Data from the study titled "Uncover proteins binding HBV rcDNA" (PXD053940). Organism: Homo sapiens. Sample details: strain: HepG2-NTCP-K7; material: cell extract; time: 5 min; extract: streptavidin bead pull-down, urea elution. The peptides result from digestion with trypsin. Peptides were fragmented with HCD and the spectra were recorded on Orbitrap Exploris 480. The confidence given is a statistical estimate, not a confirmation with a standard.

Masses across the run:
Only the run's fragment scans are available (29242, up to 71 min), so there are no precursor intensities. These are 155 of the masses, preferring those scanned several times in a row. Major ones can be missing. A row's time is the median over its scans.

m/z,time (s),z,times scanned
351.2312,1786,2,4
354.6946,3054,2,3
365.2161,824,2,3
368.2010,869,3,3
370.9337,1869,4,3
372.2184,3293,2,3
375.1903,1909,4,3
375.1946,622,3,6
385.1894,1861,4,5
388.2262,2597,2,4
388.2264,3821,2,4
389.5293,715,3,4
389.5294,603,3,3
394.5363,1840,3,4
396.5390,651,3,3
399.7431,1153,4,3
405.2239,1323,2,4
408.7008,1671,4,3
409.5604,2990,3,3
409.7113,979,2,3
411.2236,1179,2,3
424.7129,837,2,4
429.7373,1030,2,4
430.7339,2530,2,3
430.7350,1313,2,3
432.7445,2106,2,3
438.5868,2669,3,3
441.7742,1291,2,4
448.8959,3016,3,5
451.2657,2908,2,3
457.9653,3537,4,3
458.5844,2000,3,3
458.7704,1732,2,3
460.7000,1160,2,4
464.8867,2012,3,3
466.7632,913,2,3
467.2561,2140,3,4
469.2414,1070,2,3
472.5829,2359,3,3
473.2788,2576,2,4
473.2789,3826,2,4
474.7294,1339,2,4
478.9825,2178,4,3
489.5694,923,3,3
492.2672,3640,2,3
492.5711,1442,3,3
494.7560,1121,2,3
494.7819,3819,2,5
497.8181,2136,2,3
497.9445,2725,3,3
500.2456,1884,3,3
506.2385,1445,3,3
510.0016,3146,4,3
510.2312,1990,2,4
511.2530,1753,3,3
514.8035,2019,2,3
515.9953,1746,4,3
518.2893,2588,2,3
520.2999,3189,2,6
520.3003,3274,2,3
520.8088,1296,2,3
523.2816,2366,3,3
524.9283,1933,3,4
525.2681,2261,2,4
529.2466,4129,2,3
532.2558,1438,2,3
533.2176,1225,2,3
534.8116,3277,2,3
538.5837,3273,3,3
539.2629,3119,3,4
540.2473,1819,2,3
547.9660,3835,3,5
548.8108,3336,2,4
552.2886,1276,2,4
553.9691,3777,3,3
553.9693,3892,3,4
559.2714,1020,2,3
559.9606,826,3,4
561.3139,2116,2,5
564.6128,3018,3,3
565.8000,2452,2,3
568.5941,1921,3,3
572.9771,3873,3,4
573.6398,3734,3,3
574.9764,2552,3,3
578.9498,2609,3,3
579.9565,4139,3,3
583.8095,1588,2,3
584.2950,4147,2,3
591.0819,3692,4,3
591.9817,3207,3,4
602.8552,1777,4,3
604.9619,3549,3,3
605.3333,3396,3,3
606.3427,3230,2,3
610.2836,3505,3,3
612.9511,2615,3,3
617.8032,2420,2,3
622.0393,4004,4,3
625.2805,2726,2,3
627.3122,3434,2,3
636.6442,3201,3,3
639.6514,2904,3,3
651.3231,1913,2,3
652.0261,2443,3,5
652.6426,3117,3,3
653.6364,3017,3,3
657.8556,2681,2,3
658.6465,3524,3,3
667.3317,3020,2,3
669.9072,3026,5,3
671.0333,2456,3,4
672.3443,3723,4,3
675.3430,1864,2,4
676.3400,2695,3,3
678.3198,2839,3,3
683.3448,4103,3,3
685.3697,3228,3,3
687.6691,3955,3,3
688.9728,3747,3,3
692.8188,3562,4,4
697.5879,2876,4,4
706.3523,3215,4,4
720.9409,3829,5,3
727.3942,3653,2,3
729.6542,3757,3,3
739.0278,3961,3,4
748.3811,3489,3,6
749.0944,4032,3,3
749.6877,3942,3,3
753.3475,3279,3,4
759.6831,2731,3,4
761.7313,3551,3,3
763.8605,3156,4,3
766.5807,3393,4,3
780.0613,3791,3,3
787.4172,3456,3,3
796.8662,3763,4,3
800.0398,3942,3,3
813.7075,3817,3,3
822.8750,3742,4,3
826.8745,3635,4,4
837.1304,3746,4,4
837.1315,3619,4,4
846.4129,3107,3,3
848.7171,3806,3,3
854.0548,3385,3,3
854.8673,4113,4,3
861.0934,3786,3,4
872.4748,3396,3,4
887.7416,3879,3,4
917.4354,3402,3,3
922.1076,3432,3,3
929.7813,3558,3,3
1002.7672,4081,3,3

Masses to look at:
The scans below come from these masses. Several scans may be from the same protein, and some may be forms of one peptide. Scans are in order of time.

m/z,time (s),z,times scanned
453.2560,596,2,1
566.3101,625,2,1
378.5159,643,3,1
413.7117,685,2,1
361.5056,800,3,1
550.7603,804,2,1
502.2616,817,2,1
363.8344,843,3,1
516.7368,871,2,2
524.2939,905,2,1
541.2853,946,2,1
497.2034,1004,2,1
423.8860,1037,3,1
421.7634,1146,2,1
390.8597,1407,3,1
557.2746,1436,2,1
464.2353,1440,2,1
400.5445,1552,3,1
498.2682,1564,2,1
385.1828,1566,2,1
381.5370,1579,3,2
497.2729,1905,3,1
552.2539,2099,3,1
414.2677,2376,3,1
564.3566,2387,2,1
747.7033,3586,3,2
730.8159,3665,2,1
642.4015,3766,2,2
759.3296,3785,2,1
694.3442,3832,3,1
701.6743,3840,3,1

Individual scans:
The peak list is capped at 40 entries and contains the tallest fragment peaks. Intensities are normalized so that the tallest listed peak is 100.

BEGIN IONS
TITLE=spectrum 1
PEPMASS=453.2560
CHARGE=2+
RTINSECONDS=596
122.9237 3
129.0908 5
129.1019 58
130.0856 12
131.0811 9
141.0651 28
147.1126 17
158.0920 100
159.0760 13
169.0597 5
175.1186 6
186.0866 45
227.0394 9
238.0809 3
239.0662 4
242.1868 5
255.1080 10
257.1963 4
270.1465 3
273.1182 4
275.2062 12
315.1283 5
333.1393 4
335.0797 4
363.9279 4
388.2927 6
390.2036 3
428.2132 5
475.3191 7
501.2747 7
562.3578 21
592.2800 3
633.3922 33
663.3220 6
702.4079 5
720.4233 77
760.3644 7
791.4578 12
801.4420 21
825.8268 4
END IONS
Candidates:
1) NASASSLKK (prob. 99%)
Ion assignments: y1-H2O+ at 129.10; y1-NH3+ at 130.09; internal-AS-CO at 131.08; internal-AS-H2O at 141.07; y1+ at 147.11; a2+ at 158.09; internal-AS at 159.08; b2-NH3+ at 169.06; b2+ at 186.09; internal-LK at 242.19; b3-H2O+ at 255.11; y2-H2O+ at 257.20; b3+ at 273.12; y2+ at 275.21; internal-SASS at 333.14; y3+ at 388.29; y4+ at 475.32; y5+ at 562.36; y6+ at 633.39; y7-H2O+ at 702.41; y7+ at 720.42; y8+ at 791.46

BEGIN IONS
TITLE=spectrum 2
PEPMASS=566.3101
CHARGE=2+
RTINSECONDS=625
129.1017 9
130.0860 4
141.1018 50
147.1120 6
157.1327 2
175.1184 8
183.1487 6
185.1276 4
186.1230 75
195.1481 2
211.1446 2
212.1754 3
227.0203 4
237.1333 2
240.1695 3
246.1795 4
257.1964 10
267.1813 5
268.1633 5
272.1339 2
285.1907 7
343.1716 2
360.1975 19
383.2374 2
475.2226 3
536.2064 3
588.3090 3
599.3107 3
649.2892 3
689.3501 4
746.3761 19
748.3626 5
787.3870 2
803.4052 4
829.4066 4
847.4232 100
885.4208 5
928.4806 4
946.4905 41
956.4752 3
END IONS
Candidates:
1) (cam)-KVTGTLDANR (prob. 75%)
2) K(cam)VTGTLDANR (prob. 15%)
Ion assignments (top candidate): y1+ at 175.12; b1+ at 186.12; a2+ at 257.20; b2-H2O+ at 267.18; b2-NH3+ at 268.16; y2-NH3+ at 272.13; b2+ at 285.19; y3-NH3+ at 343.17; y3+ at 360.20; y4+ at 475.22; y5+ at 588.31; y6+ at 689.35; y7+ at 746.38; y8-H2O+ at 829.41; y8+ at 847.42; y9-H2O+ at 928.48; y9+ at 946.49

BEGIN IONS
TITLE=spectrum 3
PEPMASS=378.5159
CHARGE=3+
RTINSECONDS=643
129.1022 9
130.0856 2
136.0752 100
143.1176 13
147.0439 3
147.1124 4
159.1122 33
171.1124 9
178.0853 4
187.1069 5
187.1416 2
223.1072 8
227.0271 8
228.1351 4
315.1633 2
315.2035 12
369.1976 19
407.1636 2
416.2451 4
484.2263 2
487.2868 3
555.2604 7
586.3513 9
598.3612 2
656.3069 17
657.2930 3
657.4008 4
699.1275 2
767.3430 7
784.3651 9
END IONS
Candidates:
1) YSVQTADH(cam)R (prob. 75%)
2) another sequence or form (prob. 25%)
Ion assignments: imm(Y) at 136.08; internal-SV-CO at 159.11; internal-SV at 187.11; a2+ at 223.11; internal-VQ at 228.14; internal-SVQ at 315.16; y2+ at 369.20; y3+ at 484.23; y4+ at 555.26; y5+ at 656.31; y6-NH3+ at 767.34; y6+ at 784.37

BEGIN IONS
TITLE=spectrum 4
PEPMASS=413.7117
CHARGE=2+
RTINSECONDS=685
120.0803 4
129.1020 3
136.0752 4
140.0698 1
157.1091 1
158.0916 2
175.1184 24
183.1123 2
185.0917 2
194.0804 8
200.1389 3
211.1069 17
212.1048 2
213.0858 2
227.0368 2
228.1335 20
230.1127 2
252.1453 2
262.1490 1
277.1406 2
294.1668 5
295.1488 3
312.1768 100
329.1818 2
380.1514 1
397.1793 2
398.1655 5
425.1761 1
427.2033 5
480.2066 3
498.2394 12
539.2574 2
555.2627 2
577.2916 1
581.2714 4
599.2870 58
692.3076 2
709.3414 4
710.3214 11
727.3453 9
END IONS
Candidates:
1) VQTADHR (prob. 99%)
Ion assignments: y1-H2O+ at 157.11; y1-NH3+ at 158.09; y1+ at 175.12; a2+ at 200.14; b2-NH3+ at 211.11; b2+ at 228.13; internal-QT at 230.11; y2-H2O+ at 294.17; y2-NH3+ at 295.15; y2+ at 312.18; b3+ at 329.18; internal-TADH at 425.18; y3+ at 427.20; y4+ at 498.24; y5-H2O+ at 581.27; y5+ at 599.29; y6-H2O+ at 709.34; y6-NH3+ at 710.32; y6+ at 727.35

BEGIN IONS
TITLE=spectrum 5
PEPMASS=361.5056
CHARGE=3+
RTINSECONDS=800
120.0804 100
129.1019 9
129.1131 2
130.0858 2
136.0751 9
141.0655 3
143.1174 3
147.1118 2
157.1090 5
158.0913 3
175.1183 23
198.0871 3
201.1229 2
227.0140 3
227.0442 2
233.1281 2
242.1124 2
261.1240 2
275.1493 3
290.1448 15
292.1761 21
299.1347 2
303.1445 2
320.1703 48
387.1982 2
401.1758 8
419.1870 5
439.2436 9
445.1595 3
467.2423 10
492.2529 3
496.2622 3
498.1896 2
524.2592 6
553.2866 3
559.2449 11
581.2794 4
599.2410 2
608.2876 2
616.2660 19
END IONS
Candidates:
1) RYFGGT(-h2o)EDR (prob. 90%)
Ion assignments: imm(F) at 120.08; a1+ at 129.11; imm(Y) at 136.08; internal-GT(-h2o) at 141.07; y1-H2O+ at 157.11; y1-NH3+ at 158.09; y1+ at 175.12; internal-GGT(-h2o) at 198.09; y2+ at 290.14; a2+ at 292.18; b2-NH3+ at 303.14; b2+ at 320.17; y3-H2O+ at 401.18; y3+ at 419.19; a3+ at 439.24; b3+ at 467.24; a4+ at 496.26; b4+ at 524.26; a5+ at 553.29; y5+ at 559.24; b5+ at 581.28; y6-NH3+ at 599.24; y6+ at 616.27

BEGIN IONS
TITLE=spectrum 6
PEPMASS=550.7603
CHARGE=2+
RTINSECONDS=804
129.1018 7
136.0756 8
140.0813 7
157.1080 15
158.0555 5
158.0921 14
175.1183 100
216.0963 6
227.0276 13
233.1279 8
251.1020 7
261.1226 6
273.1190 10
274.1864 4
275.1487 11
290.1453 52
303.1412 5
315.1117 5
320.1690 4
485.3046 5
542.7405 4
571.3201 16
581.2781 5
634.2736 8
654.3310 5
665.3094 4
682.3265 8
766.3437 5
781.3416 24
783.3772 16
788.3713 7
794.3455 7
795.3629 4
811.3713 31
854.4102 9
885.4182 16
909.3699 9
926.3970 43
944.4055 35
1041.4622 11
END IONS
Against scan 5, the neutral mass is about 18.01 Da heavier. Shared peaks include scan 5's b2+, b5+, y1+ and y2+. Shifted by that mass: that scan's y6+ to 634.27.
Candidates:
1) RYFGGTEDR (prob. 99%)
Ion assignments: imm(Y) at 136.08; y1-H2O+ at 157.11; y1-NH3+ at 158.09; y1+ at 175.12; internal-GGT at 216.10; y2-NH3+ at 273.12; y2+ at 290.15; b2-NH3+ at 303.14; b2+ at 320.17; b5+ at 581.28; y6+ at 634.27; a6+ at 654.33; b6-NH3+ at 665.31; b6+ at 682.33; y7+ at 781.34; a7+ at 783.38; b7-NH3+ at 794.35; b7+ at 811.37; b8-NH3+ at 909.37; b8+ at 926.40; y8+ at 944.41

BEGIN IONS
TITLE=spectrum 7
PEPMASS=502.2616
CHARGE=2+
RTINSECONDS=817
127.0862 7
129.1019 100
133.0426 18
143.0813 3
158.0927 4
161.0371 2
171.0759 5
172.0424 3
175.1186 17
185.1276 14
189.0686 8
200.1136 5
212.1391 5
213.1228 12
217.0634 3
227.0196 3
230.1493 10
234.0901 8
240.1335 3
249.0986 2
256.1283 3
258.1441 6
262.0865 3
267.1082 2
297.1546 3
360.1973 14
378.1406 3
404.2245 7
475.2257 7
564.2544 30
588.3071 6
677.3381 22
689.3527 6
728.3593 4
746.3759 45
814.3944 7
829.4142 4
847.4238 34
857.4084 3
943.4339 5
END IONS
Candidates:
1) (cam)-VTGTLDANR (prob. 80%)
2) another sequence or form (prob. 20%)
Ion assignments: a1+ at 129.10; y1-NH3+ at 158.09; y1+ at 175.12; a2+ at 230.15; b2-H2O+ at 240.13; b2+ at 258.14; b3-H2O+ at 297.15; y3+ at 360.20; y4+ at 475.23; y5+ at 588.31; y6+ at 689.35; y7-H2O+ at 728.36; y7+ at 746.38; y8+ at 847.42

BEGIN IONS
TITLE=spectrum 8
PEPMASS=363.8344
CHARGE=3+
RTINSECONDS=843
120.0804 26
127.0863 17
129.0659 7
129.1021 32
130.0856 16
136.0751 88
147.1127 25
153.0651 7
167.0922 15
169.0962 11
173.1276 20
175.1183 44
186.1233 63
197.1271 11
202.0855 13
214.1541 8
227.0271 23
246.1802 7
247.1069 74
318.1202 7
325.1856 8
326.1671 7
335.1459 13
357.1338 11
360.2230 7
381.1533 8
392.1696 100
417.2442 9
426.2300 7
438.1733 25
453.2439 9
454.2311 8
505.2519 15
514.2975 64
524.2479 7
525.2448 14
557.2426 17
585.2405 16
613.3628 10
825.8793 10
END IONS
Candidates:
1) (cam)-GEHGFIGC(cam)R (prob. 55%)
2) GEH(cam)GFIGC(cam)R (prob. 15%)
3) another sequence or form (prob. 30%)
Ion assignments (top candidate): imm(F) at 120.08; y1+ at 175.12; y2-NH3+ at 318.12; y2+ at 335.15; b3+ at 381.15; y3+ at 392.17; b4+ at 438.17; y4+ at 505.25; a5+ at 557.24; b5+ at 585.24

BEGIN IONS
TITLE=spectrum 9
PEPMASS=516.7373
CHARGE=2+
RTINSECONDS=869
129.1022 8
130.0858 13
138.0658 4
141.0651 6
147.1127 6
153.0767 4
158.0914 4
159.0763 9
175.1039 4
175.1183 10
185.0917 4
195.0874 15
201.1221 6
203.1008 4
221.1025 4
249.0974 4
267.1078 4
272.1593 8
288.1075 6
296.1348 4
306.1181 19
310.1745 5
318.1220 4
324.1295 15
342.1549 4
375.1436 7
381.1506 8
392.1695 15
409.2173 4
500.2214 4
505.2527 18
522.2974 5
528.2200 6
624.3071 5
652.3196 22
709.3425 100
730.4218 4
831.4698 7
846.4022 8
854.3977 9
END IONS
Candidates:
1) GEHGFIGC(cam)R (prob. 99%)
Ion assignments: y1-NH3+ at 158.09; a2+ at 159.08; y1+ at 175.12; internal-HG at 195.09; internal-EH-H2O at 249.10; internal-EH at 267.11; a3+ at 296.13; b3-H2O+ at 306.12; y2-NH3+ at 318.12; b3+ at 324.13; internal-HGF at 342.15; y3-NH3+ at 375.14; b4+ at 381.15; y3+ at 392.17; a5+ at 500.22; y4+ at 505.25; b5+ at 528.22; y5+ at 652.32; y6+ at 709.34; y7+ at 846.40

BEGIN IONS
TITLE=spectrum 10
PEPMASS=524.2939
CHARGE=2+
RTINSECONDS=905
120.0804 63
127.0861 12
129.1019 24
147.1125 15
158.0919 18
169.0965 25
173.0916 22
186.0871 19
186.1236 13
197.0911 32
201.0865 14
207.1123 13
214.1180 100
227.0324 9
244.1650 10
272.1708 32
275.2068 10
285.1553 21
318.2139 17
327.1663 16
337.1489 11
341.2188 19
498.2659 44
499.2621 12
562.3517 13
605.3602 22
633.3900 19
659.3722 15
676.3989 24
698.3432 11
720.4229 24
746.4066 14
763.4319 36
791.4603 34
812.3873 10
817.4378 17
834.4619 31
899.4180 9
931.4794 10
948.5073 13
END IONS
Candidates:
1) VNASASSLK(carb)K (prob. 85%)
2) another sequence or form (prob. 15%)
Ion assignments: y1-H2O+ at 129.10; y1+ at 147.11; internal-NA-CO at 158.09; internal-NA at 186.09; a2+ at 186.12; b2-NH3+ at 197.09; b2+ at 214.12; b3+ at 285.16; y2+ at 318.21; y5+ at 605.36; y6-NH3+ at 659.37; y6+ at 676.40; y7-NH3+ at 746.41; y7+ at 763.43; y8-NH3+ at 817.44; y8+ at 834.46; y9-NH3+ at 931.48; y9+ at 948.51

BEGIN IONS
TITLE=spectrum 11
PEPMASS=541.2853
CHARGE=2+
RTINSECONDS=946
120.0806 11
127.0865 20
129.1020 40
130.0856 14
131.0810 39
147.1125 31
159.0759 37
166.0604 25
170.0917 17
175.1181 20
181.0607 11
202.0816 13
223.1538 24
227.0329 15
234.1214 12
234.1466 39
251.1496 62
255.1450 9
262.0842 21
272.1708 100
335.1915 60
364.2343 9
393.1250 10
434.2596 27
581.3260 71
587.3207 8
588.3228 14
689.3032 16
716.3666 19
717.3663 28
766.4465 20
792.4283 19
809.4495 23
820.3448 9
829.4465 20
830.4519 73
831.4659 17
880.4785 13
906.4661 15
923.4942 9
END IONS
Candidates:
1) ASNGK(carb)FVTSK (prob. 85%)
2) another sequence or form (prob. 15%)
Ion assignments: imm(F) at 120.08; y1-H2O+ at 129.10; y1-NH3+ at 130.09; a2+ at 131.08; y1+ at 147.11; b2+ at 159.08; y2+ at 234.15; y3+ at 335.19; y4+ at 434.26; y5+ at 581.33; y7-NH3+ at 792.43; y7+ at 809.45; y8-NH3+ at 906.47; y8+ at 923.49

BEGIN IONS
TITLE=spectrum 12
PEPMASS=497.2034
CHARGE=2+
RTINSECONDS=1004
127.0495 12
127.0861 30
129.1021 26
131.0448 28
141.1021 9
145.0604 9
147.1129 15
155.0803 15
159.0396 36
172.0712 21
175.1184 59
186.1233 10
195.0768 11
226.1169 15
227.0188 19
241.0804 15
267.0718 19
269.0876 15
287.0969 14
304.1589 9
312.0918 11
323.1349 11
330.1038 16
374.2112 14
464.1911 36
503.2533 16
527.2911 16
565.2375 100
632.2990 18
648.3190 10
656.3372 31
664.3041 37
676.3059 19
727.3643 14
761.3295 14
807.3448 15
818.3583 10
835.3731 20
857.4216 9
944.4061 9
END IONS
Candidates:
1) (carb)-DGNVTC(cam)ER (prob. 90%)
Ion assignments: a1+ at 131.04; b1+ at 159.04; internal-GN at 172.07; y1+ at 175.12; y2+ at 304.16; b3-H2O+ at 312.09; b3+ at 330.10; y3+ at 464.19; y4+ at 565.24; y5+ at 664.30; y6-NH3+ at 761.33; y7+ at 835.37

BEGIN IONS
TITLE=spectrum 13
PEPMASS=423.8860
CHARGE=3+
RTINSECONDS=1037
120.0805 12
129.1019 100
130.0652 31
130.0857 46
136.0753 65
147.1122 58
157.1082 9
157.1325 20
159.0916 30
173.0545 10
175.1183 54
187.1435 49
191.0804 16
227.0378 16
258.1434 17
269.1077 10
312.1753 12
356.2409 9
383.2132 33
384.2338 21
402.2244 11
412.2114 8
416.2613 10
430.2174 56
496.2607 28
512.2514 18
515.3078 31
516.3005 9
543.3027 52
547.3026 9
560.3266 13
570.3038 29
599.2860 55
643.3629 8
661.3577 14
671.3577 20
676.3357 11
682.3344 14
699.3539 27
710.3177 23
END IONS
Candidates:
1) RWSLQSEAHR (prob. 99%)
Ion assignments: y1-H2O+ at 157.11; imm(W) at 159.09; y1+ at 175.12; y2+ at 312.18; y3+ at 383.21; a3+ at 402.22; b3-H2O+ at 412.21; b3+ at 430.22; y4+ at 512.25; a4+ at 515.31; b4+ at 543.30; y5+ at 599.29; a5+ at 643.36; b5+ at 671.36; y6-NH3+ at 710.32

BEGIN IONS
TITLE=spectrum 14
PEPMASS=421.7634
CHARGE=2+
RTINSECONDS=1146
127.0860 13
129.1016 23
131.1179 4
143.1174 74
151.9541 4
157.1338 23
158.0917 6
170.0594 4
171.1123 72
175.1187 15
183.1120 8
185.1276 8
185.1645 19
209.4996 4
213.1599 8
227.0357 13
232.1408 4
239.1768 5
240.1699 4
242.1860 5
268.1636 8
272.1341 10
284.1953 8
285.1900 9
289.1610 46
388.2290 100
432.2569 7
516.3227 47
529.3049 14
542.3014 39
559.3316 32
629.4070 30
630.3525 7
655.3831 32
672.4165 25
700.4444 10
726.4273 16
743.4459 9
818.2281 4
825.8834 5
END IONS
Candidates:
1) VAIK(carb)VGGR (prob. 85%)
2) another sequence or form (prob. 15%)
Ion assignments: a2+ at 143.12; internal-AI-CO at 157.13; y1-NH3+ at 158.09; b2+ at 171.11; y1+ at 175.12; internal-AI at 185.13; y2+ at 232.14; y3-NH3+ at 272.13; b3+ at 284.20; internal-IK(carb) at 285.19; y3+ at 289.16; y4+ at 388.23; y5-NH3+ at 542.30; y5+ at 559.33; y6-NH3+ at 655.38; y6+ at 672.42; y7-NH3+ at 726.43; y7+ at 743.45

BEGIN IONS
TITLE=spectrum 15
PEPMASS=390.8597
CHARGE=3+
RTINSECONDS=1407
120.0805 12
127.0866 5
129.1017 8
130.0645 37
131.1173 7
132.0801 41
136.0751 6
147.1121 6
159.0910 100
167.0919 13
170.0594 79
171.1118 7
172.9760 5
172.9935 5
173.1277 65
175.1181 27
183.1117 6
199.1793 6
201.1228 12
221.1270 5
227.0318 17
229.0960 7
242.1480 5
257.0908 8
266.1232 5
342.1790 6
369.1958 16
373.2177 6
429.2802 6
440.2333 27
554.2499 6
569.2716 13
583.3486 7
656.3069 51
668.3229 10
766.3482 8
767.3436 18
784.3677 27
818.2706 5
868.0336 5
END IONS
Candidates:
1) WSLQSEAH(cam)R (prob. 75%)
2) another sequence or form (prob. 25%)
Ion assignments: imm(W) at 159.09; internal-SL-CO at 173.13; y1+ at 175.12; internal-SL-H2O at 183.11; internal-SL at 201.12; internal-LQ at 242.15; internal-AH(cam) at 266.12; y2+ at 369.20; y3+ at 440.23; y4+ at 569.27; y5+ at 656.31; y6-H2O+ at 766.35; y6-NH3+ at 767.34; y6+ at 784.37

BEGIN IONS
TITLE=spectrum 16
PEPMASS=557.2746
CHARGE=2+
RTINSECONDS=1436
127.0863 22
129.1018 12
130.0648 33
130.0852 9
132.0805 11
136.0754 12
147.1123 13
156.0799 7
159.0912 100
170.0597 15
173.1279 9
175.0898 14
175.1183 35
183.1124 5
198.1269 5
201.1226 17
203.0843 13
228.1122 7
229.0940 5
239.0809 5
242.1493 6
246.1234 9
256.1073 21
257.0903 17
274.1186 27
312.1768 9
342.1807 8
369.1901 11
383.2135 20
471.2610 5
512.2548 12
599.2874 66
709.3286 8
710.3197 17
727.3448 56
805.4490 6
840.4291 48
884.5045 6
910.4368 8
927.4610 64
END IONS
Relative to scan 13, this peptide measures about 156.10 Da lighter. Recurring here: that scan's y1+, y2+, y3+, y4+ and y5+. Moved by the same mass: that scan's b3+ to 274.12 (b2+ here).
Candidates:
1) WSLQSEAHR (prob. 99%)
Ion assignments: imm(W) at 159.09; internal-SL-CO at 173.13; y1+ at 175.12; internal-SL-H2O at 183.11; internal-SL at 201.12; internal-LQ at 242.15; a2+ at 246.12; b2-H2O+ at 256.11; b2+ at 274.12; y2+ at 312.18; b3-H2O+ at 369.19; y3+ at 383.21; y4+ at 512.25; y5+ at 599.29; y6-H2O+ at 709.33; y6-NH3+ at 710.32; y6+ at 727.34; y7+ at 840.43; y8-NH3+ at 910.44; y8+ at 927.46

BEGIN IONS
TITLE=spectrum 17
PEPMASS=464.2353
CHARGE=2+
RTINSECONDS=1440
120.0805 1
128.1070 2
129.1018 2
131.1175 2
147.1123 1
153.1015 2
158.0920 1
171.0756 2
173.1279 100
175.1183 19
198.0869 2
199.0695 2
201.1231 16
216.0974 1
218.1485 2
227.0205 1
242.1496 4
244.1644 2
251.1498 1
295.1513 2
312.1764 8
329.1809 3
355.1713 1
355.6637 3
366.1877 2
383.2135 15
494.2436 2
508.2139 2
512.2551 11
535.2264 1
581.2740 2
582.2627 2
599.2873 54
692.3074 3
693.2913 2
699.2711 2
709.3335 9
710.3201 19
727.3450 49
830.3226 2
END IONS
Relative to scan 16, the neutral mass is about 186.08 Da lighter. The peaks in common include scan 16's y1+, y2+, y3+, y4+, y5+ and y6+.
Candidates:
1) SLQSEAHR (prob. 99%)
Ion assignments: y1-NH3+ at 158.09; a2+ at 173.13; y1+ at 175.12; internal-QS-H2O at 198.09; b2+ at 201.12; internal-QS at 216.10; internal-LQ at 242.15; y2-NH3+ at 295.15; y2+ at 312.18; b3+ at 329.18; y6-H2O++ at 355.17; y6-NH3++ at 355.66; y3-NH3+ at 366.19; y3+ at 383.21; y4-H2O+ at 494.24; y4+ at 512.26; y5-H2O+ at 581.27; y5-NH3+ at 582.26; y5+ at 599.29; y6-H2O+ at 709.33; y6-NH3+ at 710.32; y6+ at 727.35

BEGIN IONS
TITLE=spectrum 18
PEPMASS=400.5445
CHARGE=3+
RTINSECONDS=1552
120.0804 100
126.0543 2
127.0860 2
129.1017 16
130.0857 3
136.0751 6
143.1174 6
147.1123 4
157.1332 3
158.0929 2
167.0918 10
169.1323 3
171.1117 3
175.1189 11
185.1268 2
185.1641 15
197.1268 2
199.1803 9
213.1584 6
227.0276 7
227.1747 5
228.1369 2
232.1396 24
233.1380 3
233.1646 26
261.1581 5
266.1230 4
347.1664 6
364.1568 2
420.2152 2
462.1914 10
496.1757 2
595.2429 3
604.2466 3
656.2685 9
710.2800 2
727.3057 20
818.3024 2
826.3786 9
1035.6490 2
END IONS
Candidates:
1) FLIVAH(cam)DDGR (prob. 75%)
2) another sequence or form (prob. 25%)
Ion assignments: imm(F) at 120.08; internal-VA-CO at 143.12; y1-NH3+ at 158.09; internal-VA at 171.11; y1+ at 175.12; internal-IV-CO at 185.16; internal-LI-CO at 199.18; internal-IV at 213.16; internal-LI at 227.17; y2+ at 232.14; a2+ at 233.16; b2+ at 261.16; internal-AH(cam) at 266.12; y3+ at 347.17; y6++ at 364.16; y4+ at 462.19; internal-AH(cam)DD at 496.18; y5+ at 656.27; y6-NH3+ at 710.28; y6+ at 727.31; y7+ at 826.38

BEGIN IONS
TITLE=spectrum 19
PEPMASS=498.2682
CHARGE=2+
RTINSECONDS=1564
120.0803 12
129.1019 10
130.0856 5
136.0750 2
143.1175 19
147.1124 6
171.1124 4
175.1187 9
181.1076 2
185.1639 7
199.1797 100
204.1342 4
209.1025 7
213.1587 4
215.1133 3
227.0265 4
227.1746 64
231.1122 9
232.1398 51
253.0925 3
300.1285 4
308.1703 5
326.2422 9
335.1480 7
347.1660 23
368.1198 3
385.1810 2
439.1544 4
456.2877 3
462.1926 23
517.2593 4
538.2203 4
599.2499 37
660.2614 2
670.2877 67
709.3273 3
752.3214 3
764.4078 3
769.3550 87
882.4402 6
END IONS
Candidates:
1) LIVAHDDGR (prob. 99%)
Ion assignments: internal-VA-CO at 143.12; internal-VA at 171.11; y1+ at 175.12; internal-AH-CO at 181.11; internal-IV-CO at 185.16; a2+ at 199.18; internal-AH at 209.10; internal-IV at 213.16; y2-NH3+ at 215.11; b2+ at 227.17; y2+ at 232.14; internal-HD at 253.09; y5++ at 300.13; internal-VAH at 308.17; b3+ at 326.24; y3+ at 347.17; internal-HDD at 368.12; y7++ at 385.18; internal-AHDD at 439.15; y4+ at 462.19; y5+ at 599.25; y6+ at 670.29; y7+ at 769.36; y8+ at 882.44

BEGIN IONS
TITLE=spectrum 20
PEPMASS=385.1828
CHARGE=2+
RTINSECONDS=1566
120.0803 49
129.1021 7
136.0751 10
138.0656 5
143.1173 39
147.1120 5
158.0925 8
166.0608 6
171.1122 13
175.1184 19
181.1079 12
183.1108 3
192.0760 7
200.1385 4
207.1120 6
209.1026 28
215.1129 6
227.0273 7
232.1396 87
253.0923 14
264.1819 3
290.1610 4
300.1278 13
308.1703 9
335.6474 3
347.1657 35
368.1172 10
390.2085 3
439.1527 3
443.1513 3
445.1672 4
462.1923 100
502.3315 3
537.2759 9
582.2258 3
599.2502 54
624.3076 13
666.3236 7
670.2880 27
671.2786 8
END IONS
Relative to scan 19, the neutral mass is about 226.17 Da lighter. Shared peaks include scan 19's y1+, y2+, y3+, y4+, y5+, y5++ and y6+.
Candidates:
1) VAHDDGR (prob. 99%)
Ion assignments: a2+ at 143.12; y1-NH3+ at 158.09; b2+ at 171.11; y1+ at 175.12; internal-AH-CO at 181.11; internal-AH at 209.10; y2-NH3+ at 215.11; y2+ at 232.14; internal-HD at 253.09; b3-H2O+ at 290.16; y5++ at 300.13; b3+ at 308.17; y6++ at 335.65; y3+ at 347.17; internal-HDD at 368.12; internal-AHDD at 439.15; y4-NH3+ at 445.17; y4+ at 462.19; y5-NH3+ at 582.23; y5+ at 599.25; y6+ at 670.29

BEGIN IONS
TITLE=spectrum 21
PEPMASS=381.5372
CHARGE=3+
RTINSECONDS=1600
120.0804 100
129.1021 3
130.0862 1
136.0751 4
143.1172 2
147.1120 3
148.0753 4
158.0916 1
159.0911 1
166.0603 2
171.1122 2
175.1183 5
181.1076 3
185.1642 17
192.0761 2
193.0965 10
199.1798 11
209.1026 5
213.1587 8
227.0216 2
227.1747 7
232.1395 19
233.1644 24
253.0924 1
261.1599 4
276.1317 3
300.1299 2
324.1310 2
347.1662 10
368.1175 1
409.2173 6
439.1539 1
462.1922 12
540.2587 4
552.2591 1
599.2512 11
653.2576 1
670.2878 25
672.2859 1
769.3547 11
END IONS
Against scan 19, this peptide measures about 147.07 Da heavier. The peaks in common include scan 19's y1+, y2+, y3+, y4+, y5+, y5++, y6+ and y7+.
Candidates:
1) FLIVAHDDGR (prob. 99%)
Ion assignments: imm(F) at 120.08; internal-VA-CO at 143.12; y1-NH3+ at 158.09; internal-VA at 171.11; y1+ at 175.12; internal-AH-CO at 181.11; internal-IV-CO at 185.16; internal-LI-CO at 199.18; internal-AH at 209.10; internal-IV at 213.16; internal-LI at 227.17; y2+ at 232.14; a2+ at 233.16; internal-HD at 253.09; b2+ at 261.16; y5++ at 300.13; internal-AHD at 324.13; y3+ at 347.17; internal-HDD at 368.12; internal-AHDD at 439.15; y4+ at 462.19; y5+ at 599.25; y6-NH3+ at 653.26; y6+ at 670.29; y7+ at 769.35

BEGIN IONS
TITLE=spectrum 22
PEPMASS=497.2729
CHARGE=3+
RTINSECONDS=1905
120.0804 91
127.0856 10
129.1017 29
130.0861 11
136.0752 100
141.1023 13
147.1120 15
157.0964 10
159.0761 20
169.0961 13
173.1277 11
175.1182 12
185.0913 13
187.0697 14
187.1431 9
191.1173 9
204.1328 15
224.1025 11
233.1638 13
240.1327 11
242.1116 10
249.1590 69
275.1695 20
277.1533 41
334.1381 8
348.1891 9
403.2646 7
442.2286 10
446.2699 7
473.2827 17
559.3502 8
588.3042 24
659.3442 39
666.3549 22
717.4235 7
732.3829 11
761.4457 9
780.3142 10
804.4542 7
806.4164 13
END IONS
Candidates:
1) YLAPSGPSGTLK(carb)AGK (prob. 90%)
Ion assignments: y1-H2O+ at 129.10; y1-NH3+ at 130.09; imm(Y) at 136.08; y1+ at 147.11; y2+ at 204.13; internal-PSG-H2O at 224.10; internal-PSG at 242.11; a2+ at 249.16; y3+ at 275.17; b2+ at 277.15; b3+ at 348.19; y4+ at 446.27; y5+ at 559.35; y7+ at 717.42; y8+ at 804.45

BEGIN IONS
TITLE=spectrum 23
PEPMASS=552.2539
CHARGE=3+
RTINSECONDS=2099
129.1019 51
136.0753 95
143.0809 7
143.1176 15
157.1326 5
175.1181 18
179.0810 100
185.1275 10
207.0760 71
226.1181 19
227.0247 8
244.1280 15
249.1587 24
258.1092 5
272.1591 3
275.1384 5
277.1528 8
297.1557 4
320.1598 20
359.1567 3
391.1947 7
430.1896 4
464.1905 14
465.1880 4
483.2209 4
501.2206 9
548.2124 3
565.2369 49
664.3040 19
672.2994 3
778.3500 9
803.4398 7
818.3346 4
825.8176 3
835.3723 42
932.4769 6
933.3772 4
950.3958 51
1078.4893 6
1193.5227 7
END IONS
Relative to scan 12, the neutral mass is about 661.35 Da heavier. The peaks in common include that scan's y1+, y3+, y4+, y5+ and y7+.
Candidates:
1) (carb)-YLAADKDGNVTC(cam)ER (prob. 90%)
Ion assignments: imm(Y) at 136.08; internal-AA at 143.08; internal-LA-CO at 157.13; y1+ at 175.12; a1+ at 179.08; internal-LA at 185.13; b1+ at 207.08; internal-DK at 244.13; internal-AAD at 258.11; b2+ at 320.16; internal-DKD at 359.16; b3+ at 391.19; internal-ADKD at 430.19; y3+ at 464.19; y4-NH3+ at 548.21; y4+ at 565.24; y5+ at 664.30; y6+ at 778.35; y7-NH3+ at 818.33; y7+ at 835.37; y8-NH3+ at 933.38; y8+ at 950.40; y9+ at 1078.49; y10+ at 1193.52

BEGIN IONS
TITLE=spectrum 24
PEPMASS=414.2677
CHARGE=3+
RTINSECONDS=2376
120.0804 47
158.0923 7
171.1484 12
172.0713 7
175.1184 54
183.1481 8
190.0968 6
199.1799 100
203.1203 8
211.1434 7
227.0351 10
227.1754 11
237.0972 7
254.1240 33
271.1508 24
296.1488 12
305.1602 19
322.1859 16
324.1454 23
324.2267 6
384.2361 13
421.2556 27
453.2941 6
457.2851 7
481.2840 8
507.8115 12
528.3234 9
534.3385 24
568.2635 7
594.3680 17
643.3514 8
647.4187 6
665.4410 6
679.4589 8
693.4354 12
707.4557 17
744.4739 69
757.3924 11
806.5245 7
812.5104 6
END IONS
Candidates:
1) LINRPIIVFR (prob. 99%)
Ion assignments: imm(F) at 120.08; y1-NH3+ at 158.09; y1+ at 175.12; internal-PI-CO at 183.15; a2+ at 199.18; internal-PI at 211.14; b2+ at 227.18; internal-NR at 271.15; y2-NH3+ at 305.16; y2+ at 322.19; internal-PII at 324.23; internal-INR at 384.24; y3+ at 421.26; internal-INRP at 481.28; y8++ at 507.81; y4+ at 534.34; b5+ at 594.37; y5+ at 647.42; a6+ at 679.46; b6+ at 707.46; y6+ at 744.47

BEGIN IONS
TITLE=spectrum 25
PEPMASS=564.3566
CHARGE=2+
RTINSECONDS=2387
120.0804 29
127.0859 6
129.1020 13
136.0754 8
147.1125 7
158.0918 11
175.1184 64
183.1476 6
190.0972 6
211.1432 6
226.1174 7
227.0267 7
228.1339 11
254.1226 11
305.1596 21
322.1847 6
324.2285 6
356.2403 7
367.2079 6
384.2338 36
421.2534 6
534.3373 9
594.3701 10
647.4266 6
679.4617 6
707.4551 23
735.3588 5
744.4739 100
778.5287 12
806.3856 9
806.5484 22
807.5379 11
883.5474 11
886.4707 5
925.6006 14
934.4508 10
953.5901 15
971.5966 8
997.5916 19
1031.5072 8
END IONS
Compared with scan 24, this peptide measures about 113.08 Da lighter. The peaks in common include scan 24's y1+, y2+, y3+, y4+, y5+ and y6+. Moved by the same mass: scan 24's b6+ to 594.37 (b5+ here).
Candidates:
1) INRPIIVFR (prob. 99%)
Ion assignments: imm(F) at 120.08; y1-NH3+ at 158.09; y1+ at 175.12; internal-PI-CO at 183.15; internal-PI at 211.14; b2+ at 228.13; y2-NH3+ at 305.16; y2+ at 322.18; internal-PII at 324.23; a3+ at 356.24; b3-NH3+ at 367.21; b3+ at 384.23; y3+ at 421.25; y4+ at 534.34; b5+ at 594.37; y5+ at 647.43; a6+ at 679.46; b6+ at 707.46; y6+ at 744.47; y7-NH3+ at 883.55; a8+ at 925.60; b8+ at 953.59; y8-NH3+ at 997.59

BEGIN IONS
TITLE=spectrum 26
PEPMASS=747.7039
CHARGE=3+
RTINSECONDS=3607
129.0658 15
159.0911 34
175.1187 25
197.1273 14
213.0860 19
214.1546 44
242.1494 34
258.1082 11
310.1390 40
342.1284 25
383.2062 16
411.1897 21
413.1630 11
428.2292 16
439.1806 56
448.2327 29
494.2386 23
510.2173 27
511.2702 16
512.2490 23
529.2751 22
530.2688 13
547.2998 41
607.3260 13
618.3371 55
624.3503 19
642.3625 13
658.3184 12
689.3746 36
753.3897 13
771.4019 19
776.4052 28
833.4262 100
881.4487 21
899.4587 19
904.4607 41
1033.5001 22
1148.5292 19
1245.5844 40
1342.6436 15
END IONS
Candidates:
1) QIWTLEQPPDEAGSAAVC(cam)LR (prob. 99%)
Ion assignments: internal-AG at 129.07; imm(W) at 159.09; y1+ at 175.12; internal-PD at 213.09; a2+ at 214.15; b2+ at 242.15; internal-EQ at 258.11; internal-PPD at 310.14; internal-PDE at 342.13; internal-PDEA at 413.16; b3+ at 428.23; internal-PPDE at 439.18; y3+ at 448.23; internal-PPDEA at 510.22; b4-H2O+ at 511.27; b4-NH3+ at 512.25; b4+ at 529.28; y4-NH3+ at 530.27; y4+ at 547.30; y5+ at 618.34; b5-H2O+ at 624.35; b5+ at 642.36; y6+ at 689.37; b6-H2O+ at 753.39; b6+ at 771.40; y7+ at 776.41; y8+ at 833.43; b7-H2O+ at 881.45; b7+ at 899.46; y9+ at 904.46; y10+ at 1033.50; y11+ at 1148.53; y12+ at 1245.58; y13+ at 1342.64

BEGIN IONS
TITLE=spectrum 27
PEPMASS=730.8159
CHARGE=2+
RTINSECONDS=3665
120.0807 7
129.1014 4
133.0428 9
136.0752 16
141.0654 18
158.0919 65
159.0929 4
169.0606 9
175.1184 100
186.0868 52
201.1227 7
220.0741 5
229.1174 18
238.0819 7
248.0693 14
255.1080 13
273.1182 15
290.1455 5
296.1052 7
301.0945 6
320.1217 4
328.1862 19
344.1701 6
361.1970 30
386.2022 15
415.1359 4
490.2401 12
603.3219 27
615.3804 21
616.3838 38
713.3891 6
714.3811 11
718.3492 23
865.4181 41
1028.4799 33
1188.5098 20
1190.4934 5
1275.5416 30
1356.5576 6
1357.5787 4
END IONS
Candidates:
1) NASC(cam)YFDIEWR (prob. 99%)
Ion assignments: imm(F) at 120.08; imm(C(cam)) at 133.04; imm(Y) at 136.08; a2+ at 158.09; imm(W) at 159.09; b2-NH3+ at 169.06; y1+ at 175.12; b2+ at 186.09; internal-DI-CO at 201.12; internal-SC(cam)-CO at 220.07; internal-DI at 229.12; internal-SC(cam) at 248.07; b3-H2O+ at 255.11; b3+ at 273.12; y2-NH3+ at 344.17; y2+ at 361.20; b4-H2O+ at 415.14; y3+ at 490.24; y4+ at 603.32; y5+ at 718.35; y6+ at 865.42; y7+ at 1028.48; y8+ at 1188.51; y9+ at 1275.54

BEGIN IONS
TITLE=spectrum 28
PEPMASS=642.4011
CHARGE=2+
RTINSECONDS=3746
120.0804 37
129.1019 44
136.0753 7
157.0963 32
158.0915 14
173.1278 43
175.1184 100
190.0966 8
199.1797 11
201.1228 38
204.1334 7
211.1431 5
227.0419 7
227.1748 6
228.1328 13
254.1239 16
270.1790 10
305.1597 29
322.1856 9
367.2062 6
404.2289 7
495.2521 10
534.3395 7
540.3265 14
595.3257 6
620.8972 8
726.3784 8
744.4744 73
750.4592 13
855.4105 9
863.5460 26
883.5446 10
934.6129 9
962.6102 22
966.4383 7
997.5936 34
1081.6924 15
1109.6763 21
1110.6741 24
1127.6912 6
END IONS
Against scan 24, the neutral mass is about 43.01 Da heavier. The peaks in common include scan 24's y1+, y2+, y4+ and y6+. Shifted by that mass: that scan's b2+ to 270.18, b6+ to 750.46.
Candidates:
1) (carb)-LINRPIIVFR (prob. 90%)
Ion assignments: imm(F) at 120.08; a1+ at 129.10; b1+ at 157.10; y1-NH3+ at 158.09; y1+ at 175.12; internal-II-CO at 199.18; internal-PI at 211.14; internal-II at 227.17; internal-IN at 228.13; b2+ at 270.18; y2-NH3+ at 305.16; y2+ at 322.19; y3-NH3+ at 404.23; y4+ at 534.34; b4+ at 540.33; y6+ at 744.47; b6+ at 750.46; b7+ at 863.55; y7-NH3+ at 883.54; a8+ at 934.61; b8+ at 962.61; y8-NH3+ at 997.59; b9+ at 1109.68; y9-NH3+ at 1110.67; y9+ at 1127.69

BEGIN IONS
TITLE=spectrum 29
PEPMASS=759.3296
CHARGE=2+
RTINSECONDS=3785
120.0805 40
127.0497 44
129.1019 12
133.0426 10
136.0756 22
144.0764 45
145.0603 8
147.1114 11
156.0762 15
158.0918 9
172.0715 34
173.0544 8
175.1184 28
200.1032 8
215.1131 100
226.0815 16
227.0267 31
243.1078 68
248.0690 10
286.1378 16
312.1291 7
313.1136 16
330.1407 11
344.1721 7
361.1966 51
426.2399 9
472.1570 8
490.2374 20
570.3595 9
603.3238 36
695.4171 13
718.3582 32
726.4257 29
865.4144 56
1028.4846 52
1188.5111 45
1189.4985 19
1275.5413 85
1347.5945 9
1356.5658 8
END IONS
Relative to scan 27, the neutral mass is about 57.03 Da heavier. Recurring here: scan 27's y2+, y3+, y4+, y5+, y6+, y7+, y8+ and y9+. Shifted by that mass: that scan's b2+ to 243.11, b3+ to 330.14.
Candidates:
1) (cam)-NASC(cam)YFDIEWR (prob. 85%)
2) another sequence or form (prob. 15%)
Ion assignments: imm(F) at 120.08; imm(C(cam)) at 133.04; imm(Y) at 136.08; a1+ at 144.08; y1-NH3+ at 158.09; b1+ at 172.07; y1+ at 175.12; a2+ at 215.11; b2-NH3+ at 226.08; b2+ at 243.11; internal-SC(cam) at 248.07; b3-H2O+ at 312.13; b3-NH3+ at 313.11; b3+ at 330.14; y2-NH3+ at 344.17; y2+ at 361.20; b4-H2O+ at 472.16; y3+ at 490.24; y4+ at 603.32; y5+ at 718.36; y6+ at 865.41; y7+ at 1028.48; y8+ at 1188.51; y9+ at 1275.54

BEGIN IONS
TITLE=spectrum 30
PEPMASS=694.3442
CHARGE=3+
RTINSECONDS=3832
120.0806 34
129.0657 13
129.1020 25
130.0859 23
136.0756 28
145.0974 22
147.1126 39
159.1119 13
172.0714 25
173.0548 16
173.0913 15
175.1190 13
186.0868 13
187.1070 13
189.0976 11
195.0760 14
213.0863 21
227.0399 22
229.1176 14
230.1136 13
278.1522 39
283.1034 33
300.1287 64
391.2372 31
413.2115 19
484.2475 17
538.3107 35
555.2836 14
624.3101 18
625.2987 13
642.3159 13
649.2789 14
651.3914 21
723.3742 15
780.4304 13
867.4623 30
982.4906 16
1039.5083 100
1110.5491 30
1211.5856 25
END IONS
Candidates:
1) NGQLAASVETAGDSELFLMK (prob. 99%)
Ion assignments: imm(F) at 120.08; internal-AG at 129.07; y1-H2O+ at 129.10; y1-NH3+ at 130.09; internal-TA-CO at 145.10; y1+ at 147.11; internal-SV-CO at 159.11; b2+ at 172.07; internal-GD at 173.05; internal-TA at 173.09; internal-GQ at 186.09; internal-SV at 187.11; internal-VE at 229.12; internal-AAS at 230.11; y2+ at 278.15; b3-NH3+ at 283.10; b3+ at 300.13; y3+ at 391.24; b4+ at 413.21; b5+ at 484.25; y4+ at 538.31; b6+ at 555.28; b7-H2O+ at 624.31; b7-NH3+ at 625.30; b7+ at 642.32; y5+ at 651.39; b8-H2O+ at 723.37; y6+ at 780.43; y7+ at 867.46; y8+ at 982.49; y9+ at 1039.51; y10+ at 1110.55; y11+ at 1211.59

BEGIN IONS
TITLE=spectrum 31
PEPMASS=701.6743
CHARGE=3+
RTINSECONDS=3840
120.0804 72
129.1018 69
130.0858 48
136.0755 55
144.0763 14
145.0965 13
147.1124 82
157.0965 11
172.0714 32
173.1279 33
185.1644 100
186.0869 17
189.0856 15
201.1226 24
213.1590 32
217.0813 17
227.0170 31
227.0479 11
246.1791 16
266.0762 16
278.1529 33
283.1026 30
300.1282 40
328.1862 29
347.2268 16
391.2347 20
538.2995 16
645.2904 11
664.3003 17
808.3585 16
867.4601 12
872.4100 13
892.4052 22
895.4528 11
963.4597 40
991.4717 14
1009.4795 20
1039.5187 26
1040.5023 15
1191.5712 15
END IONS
Candidates:
1) NGQLAASVETAGDSELFLMK with a sodium ion in place of a proton (+21.982 Da); the site is not settled (prob. 40%)
2) another sequence or form (prob. 60%)
Ion assignments: imm(F) at 120.08; y1-H2O+ at 129.10; y1-NH3+ at 130.09; a2+ at 144.08; y1+ at 147.11; b2+ at 172.07; y2+ at 278.15; b3-NH3+ at 283.10; b3+ at 300.13; y3+ at 391.23; y4+ at 538.30; y7+ at 867.46; b9+ at 892.41; y9+ at 1039.52

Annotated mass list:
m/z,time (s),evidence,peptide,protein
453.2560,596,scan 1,NASASSLKK,FSCN1
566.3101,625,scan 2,(cam)-KVTGTLDANR (site uncertain),FSCN1
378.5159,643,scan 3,YSVQTADH(cam)R (uncertain),"FSCN1, if the peptide is right"
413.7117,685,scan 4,VQTADHR,FSCN1
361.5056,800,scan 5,RYFGGT(-h2o)EDR,FSCN1
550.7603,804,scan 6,RYFGGTEDR,FSCN1
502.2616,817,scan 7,(cam)-VTGTLDANR (uncertain),"FSCN1, if the peptide is right"
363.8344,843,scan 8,(cam)-GEHGFIGC(cam)R (uncertain),"FSCN1, if the peptide is right"
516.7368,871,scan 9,GEHGFIGC(cam)R,FSCN1
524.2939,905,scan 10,VNASASSLK(carb)K,FSCN1
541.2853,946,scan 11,ASNGK(carb)FVTSK,FSCN1
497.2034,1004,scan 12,(carb)-DGNVTC(cam)ER,FSCN1
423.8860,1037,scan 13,RWSLQSEAHR,FSCN1
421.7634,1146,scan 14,VAIK(carb)VGGR,FSCN1
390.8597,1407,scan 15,WSLQSEAH(cam)R (uncertain),"FSCN1, if the peptide is right"
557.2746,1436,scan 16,WSLQSEAHR,FSCN1
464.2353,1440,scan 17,SLQSEAHR,FSCN1
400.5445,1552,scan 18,FLIVAH(cam)DDGR (uncertain),"FSCN1, if the peptide is right"
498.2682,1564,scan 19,LIVAHDDGR,FSCN1
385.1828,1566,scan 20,VAHDDGR,FSCN1
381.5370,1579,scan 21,FLIVAHDDGR,FSCN1
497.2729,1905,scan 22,YLAPSGPSGTLK(carb)AGK,FSCN1
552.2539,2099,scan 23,(carb)-YLAADKDGNVTC(cam)ER,FSCN1
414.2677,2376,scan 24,LINRPIIVFR,FSCN1
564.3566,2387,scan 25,INRPIIVFR,FSCN1
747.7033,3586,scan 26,QIWTLEQPPDEAGSAAVC(cam)LR,FSCN1
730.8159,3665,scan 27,NASC(cam)YFDIEWR,FSCN1
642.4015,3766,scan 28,(carb)-LINRPIIVFR,FSCN1
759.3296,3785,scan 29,(cam)-NASC(cam)YFDIEWR,FSCN1
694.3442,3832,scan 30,NGQLAASVETAGDSELFLMK,FSCN1
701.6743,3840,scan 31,"NGQLAASVETAGDSELFLMK, carrying a sodium ion in place of a proton (+21.982 Da) at an undetermined site (only a guess)","FSCN1, if the peptide is right"

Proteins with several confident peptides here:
- Scans 1, 2, 4, 5, 6, 9, 10, 11, 12, 13, 14, 16, 17, 19, 20, 21, 22, 23, 24, 25, 26, 27, 28, 29 and 30: 22 peptides of Fascin (FSCN1, Q16658). These scans cover residues 33-42, 44-63, 69-82, 91-118, 188-194, 230-244, 331-341, 349-358, 360-408 and 461-468 of its 493 residues. Scans 3, 7, 8, 15, 18 and 31 may belong here too.